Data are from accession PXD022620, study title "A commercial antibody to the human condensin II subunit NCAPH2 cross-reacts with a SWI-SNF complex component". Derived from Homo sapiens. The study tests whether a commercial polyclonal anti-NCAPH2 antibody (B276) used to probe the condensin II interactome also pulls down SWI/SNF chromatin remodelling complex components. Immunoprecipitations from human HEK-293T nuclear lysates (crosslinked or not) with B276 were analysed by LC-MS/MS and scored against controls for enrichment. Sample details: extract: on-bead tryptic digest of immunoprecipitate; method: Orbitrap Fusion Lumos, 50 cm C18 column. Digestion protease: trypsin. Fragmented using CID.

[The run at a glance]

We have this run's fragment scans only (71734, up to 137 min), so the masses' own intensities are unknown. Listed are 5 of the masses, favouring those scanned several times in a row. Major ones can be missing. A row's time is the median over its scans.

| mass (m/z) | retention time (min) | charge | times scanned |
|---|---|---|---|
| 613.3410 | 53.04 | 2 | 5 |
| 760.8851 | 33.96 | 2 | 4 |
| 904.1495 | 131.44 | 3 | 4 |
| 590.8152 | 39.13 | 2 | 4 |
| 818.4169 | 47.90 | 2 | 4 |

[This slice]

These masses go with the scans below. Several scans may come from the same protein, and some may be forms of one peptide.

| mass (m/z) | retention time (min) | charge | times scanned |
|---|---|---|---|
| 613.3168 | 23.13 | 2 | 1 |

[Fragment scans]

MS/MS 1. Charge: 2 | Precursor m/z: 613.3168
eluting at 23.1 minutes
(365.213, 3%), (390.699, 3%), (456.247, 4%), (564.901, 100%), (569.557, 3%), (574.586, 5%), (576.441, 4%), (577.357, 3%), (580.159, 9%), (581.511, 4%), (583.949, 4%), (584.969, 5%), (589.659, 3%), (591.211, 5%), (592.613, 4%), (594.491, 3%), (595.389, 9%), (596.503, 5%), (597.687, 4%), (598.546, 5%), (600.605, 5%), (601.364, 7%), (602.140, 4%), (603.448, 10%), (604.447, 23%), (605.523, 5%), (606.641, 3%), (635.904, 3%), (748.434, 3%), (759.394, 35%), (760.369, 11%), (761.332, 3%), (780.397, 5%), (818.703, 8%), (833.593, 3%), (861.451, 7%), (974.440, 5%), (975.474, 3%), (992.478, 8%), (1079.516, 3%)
Top hit: ALRDEYIMSK
Estimated confidence: 0.80
Alternative assignments: none found
Source protein: Serine/threonine-protein kinase Chk2 (CHEK2, O96017), if the peptide is right
Peak identities: 456.25 (b_4), 861.45 (b_7), 974.44 (b_8-H2O), 975.47 (b_8-NH3), 992.48 (b_8), 1079.52 (b_9)

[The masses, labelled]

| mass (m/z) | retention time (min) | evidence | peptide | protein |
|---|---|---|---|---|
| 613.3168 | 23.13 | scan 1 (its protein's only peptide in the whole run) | ALRDEYIMSK (uncertain) | CHEK2, if the peptide is right (rests on one peptide) |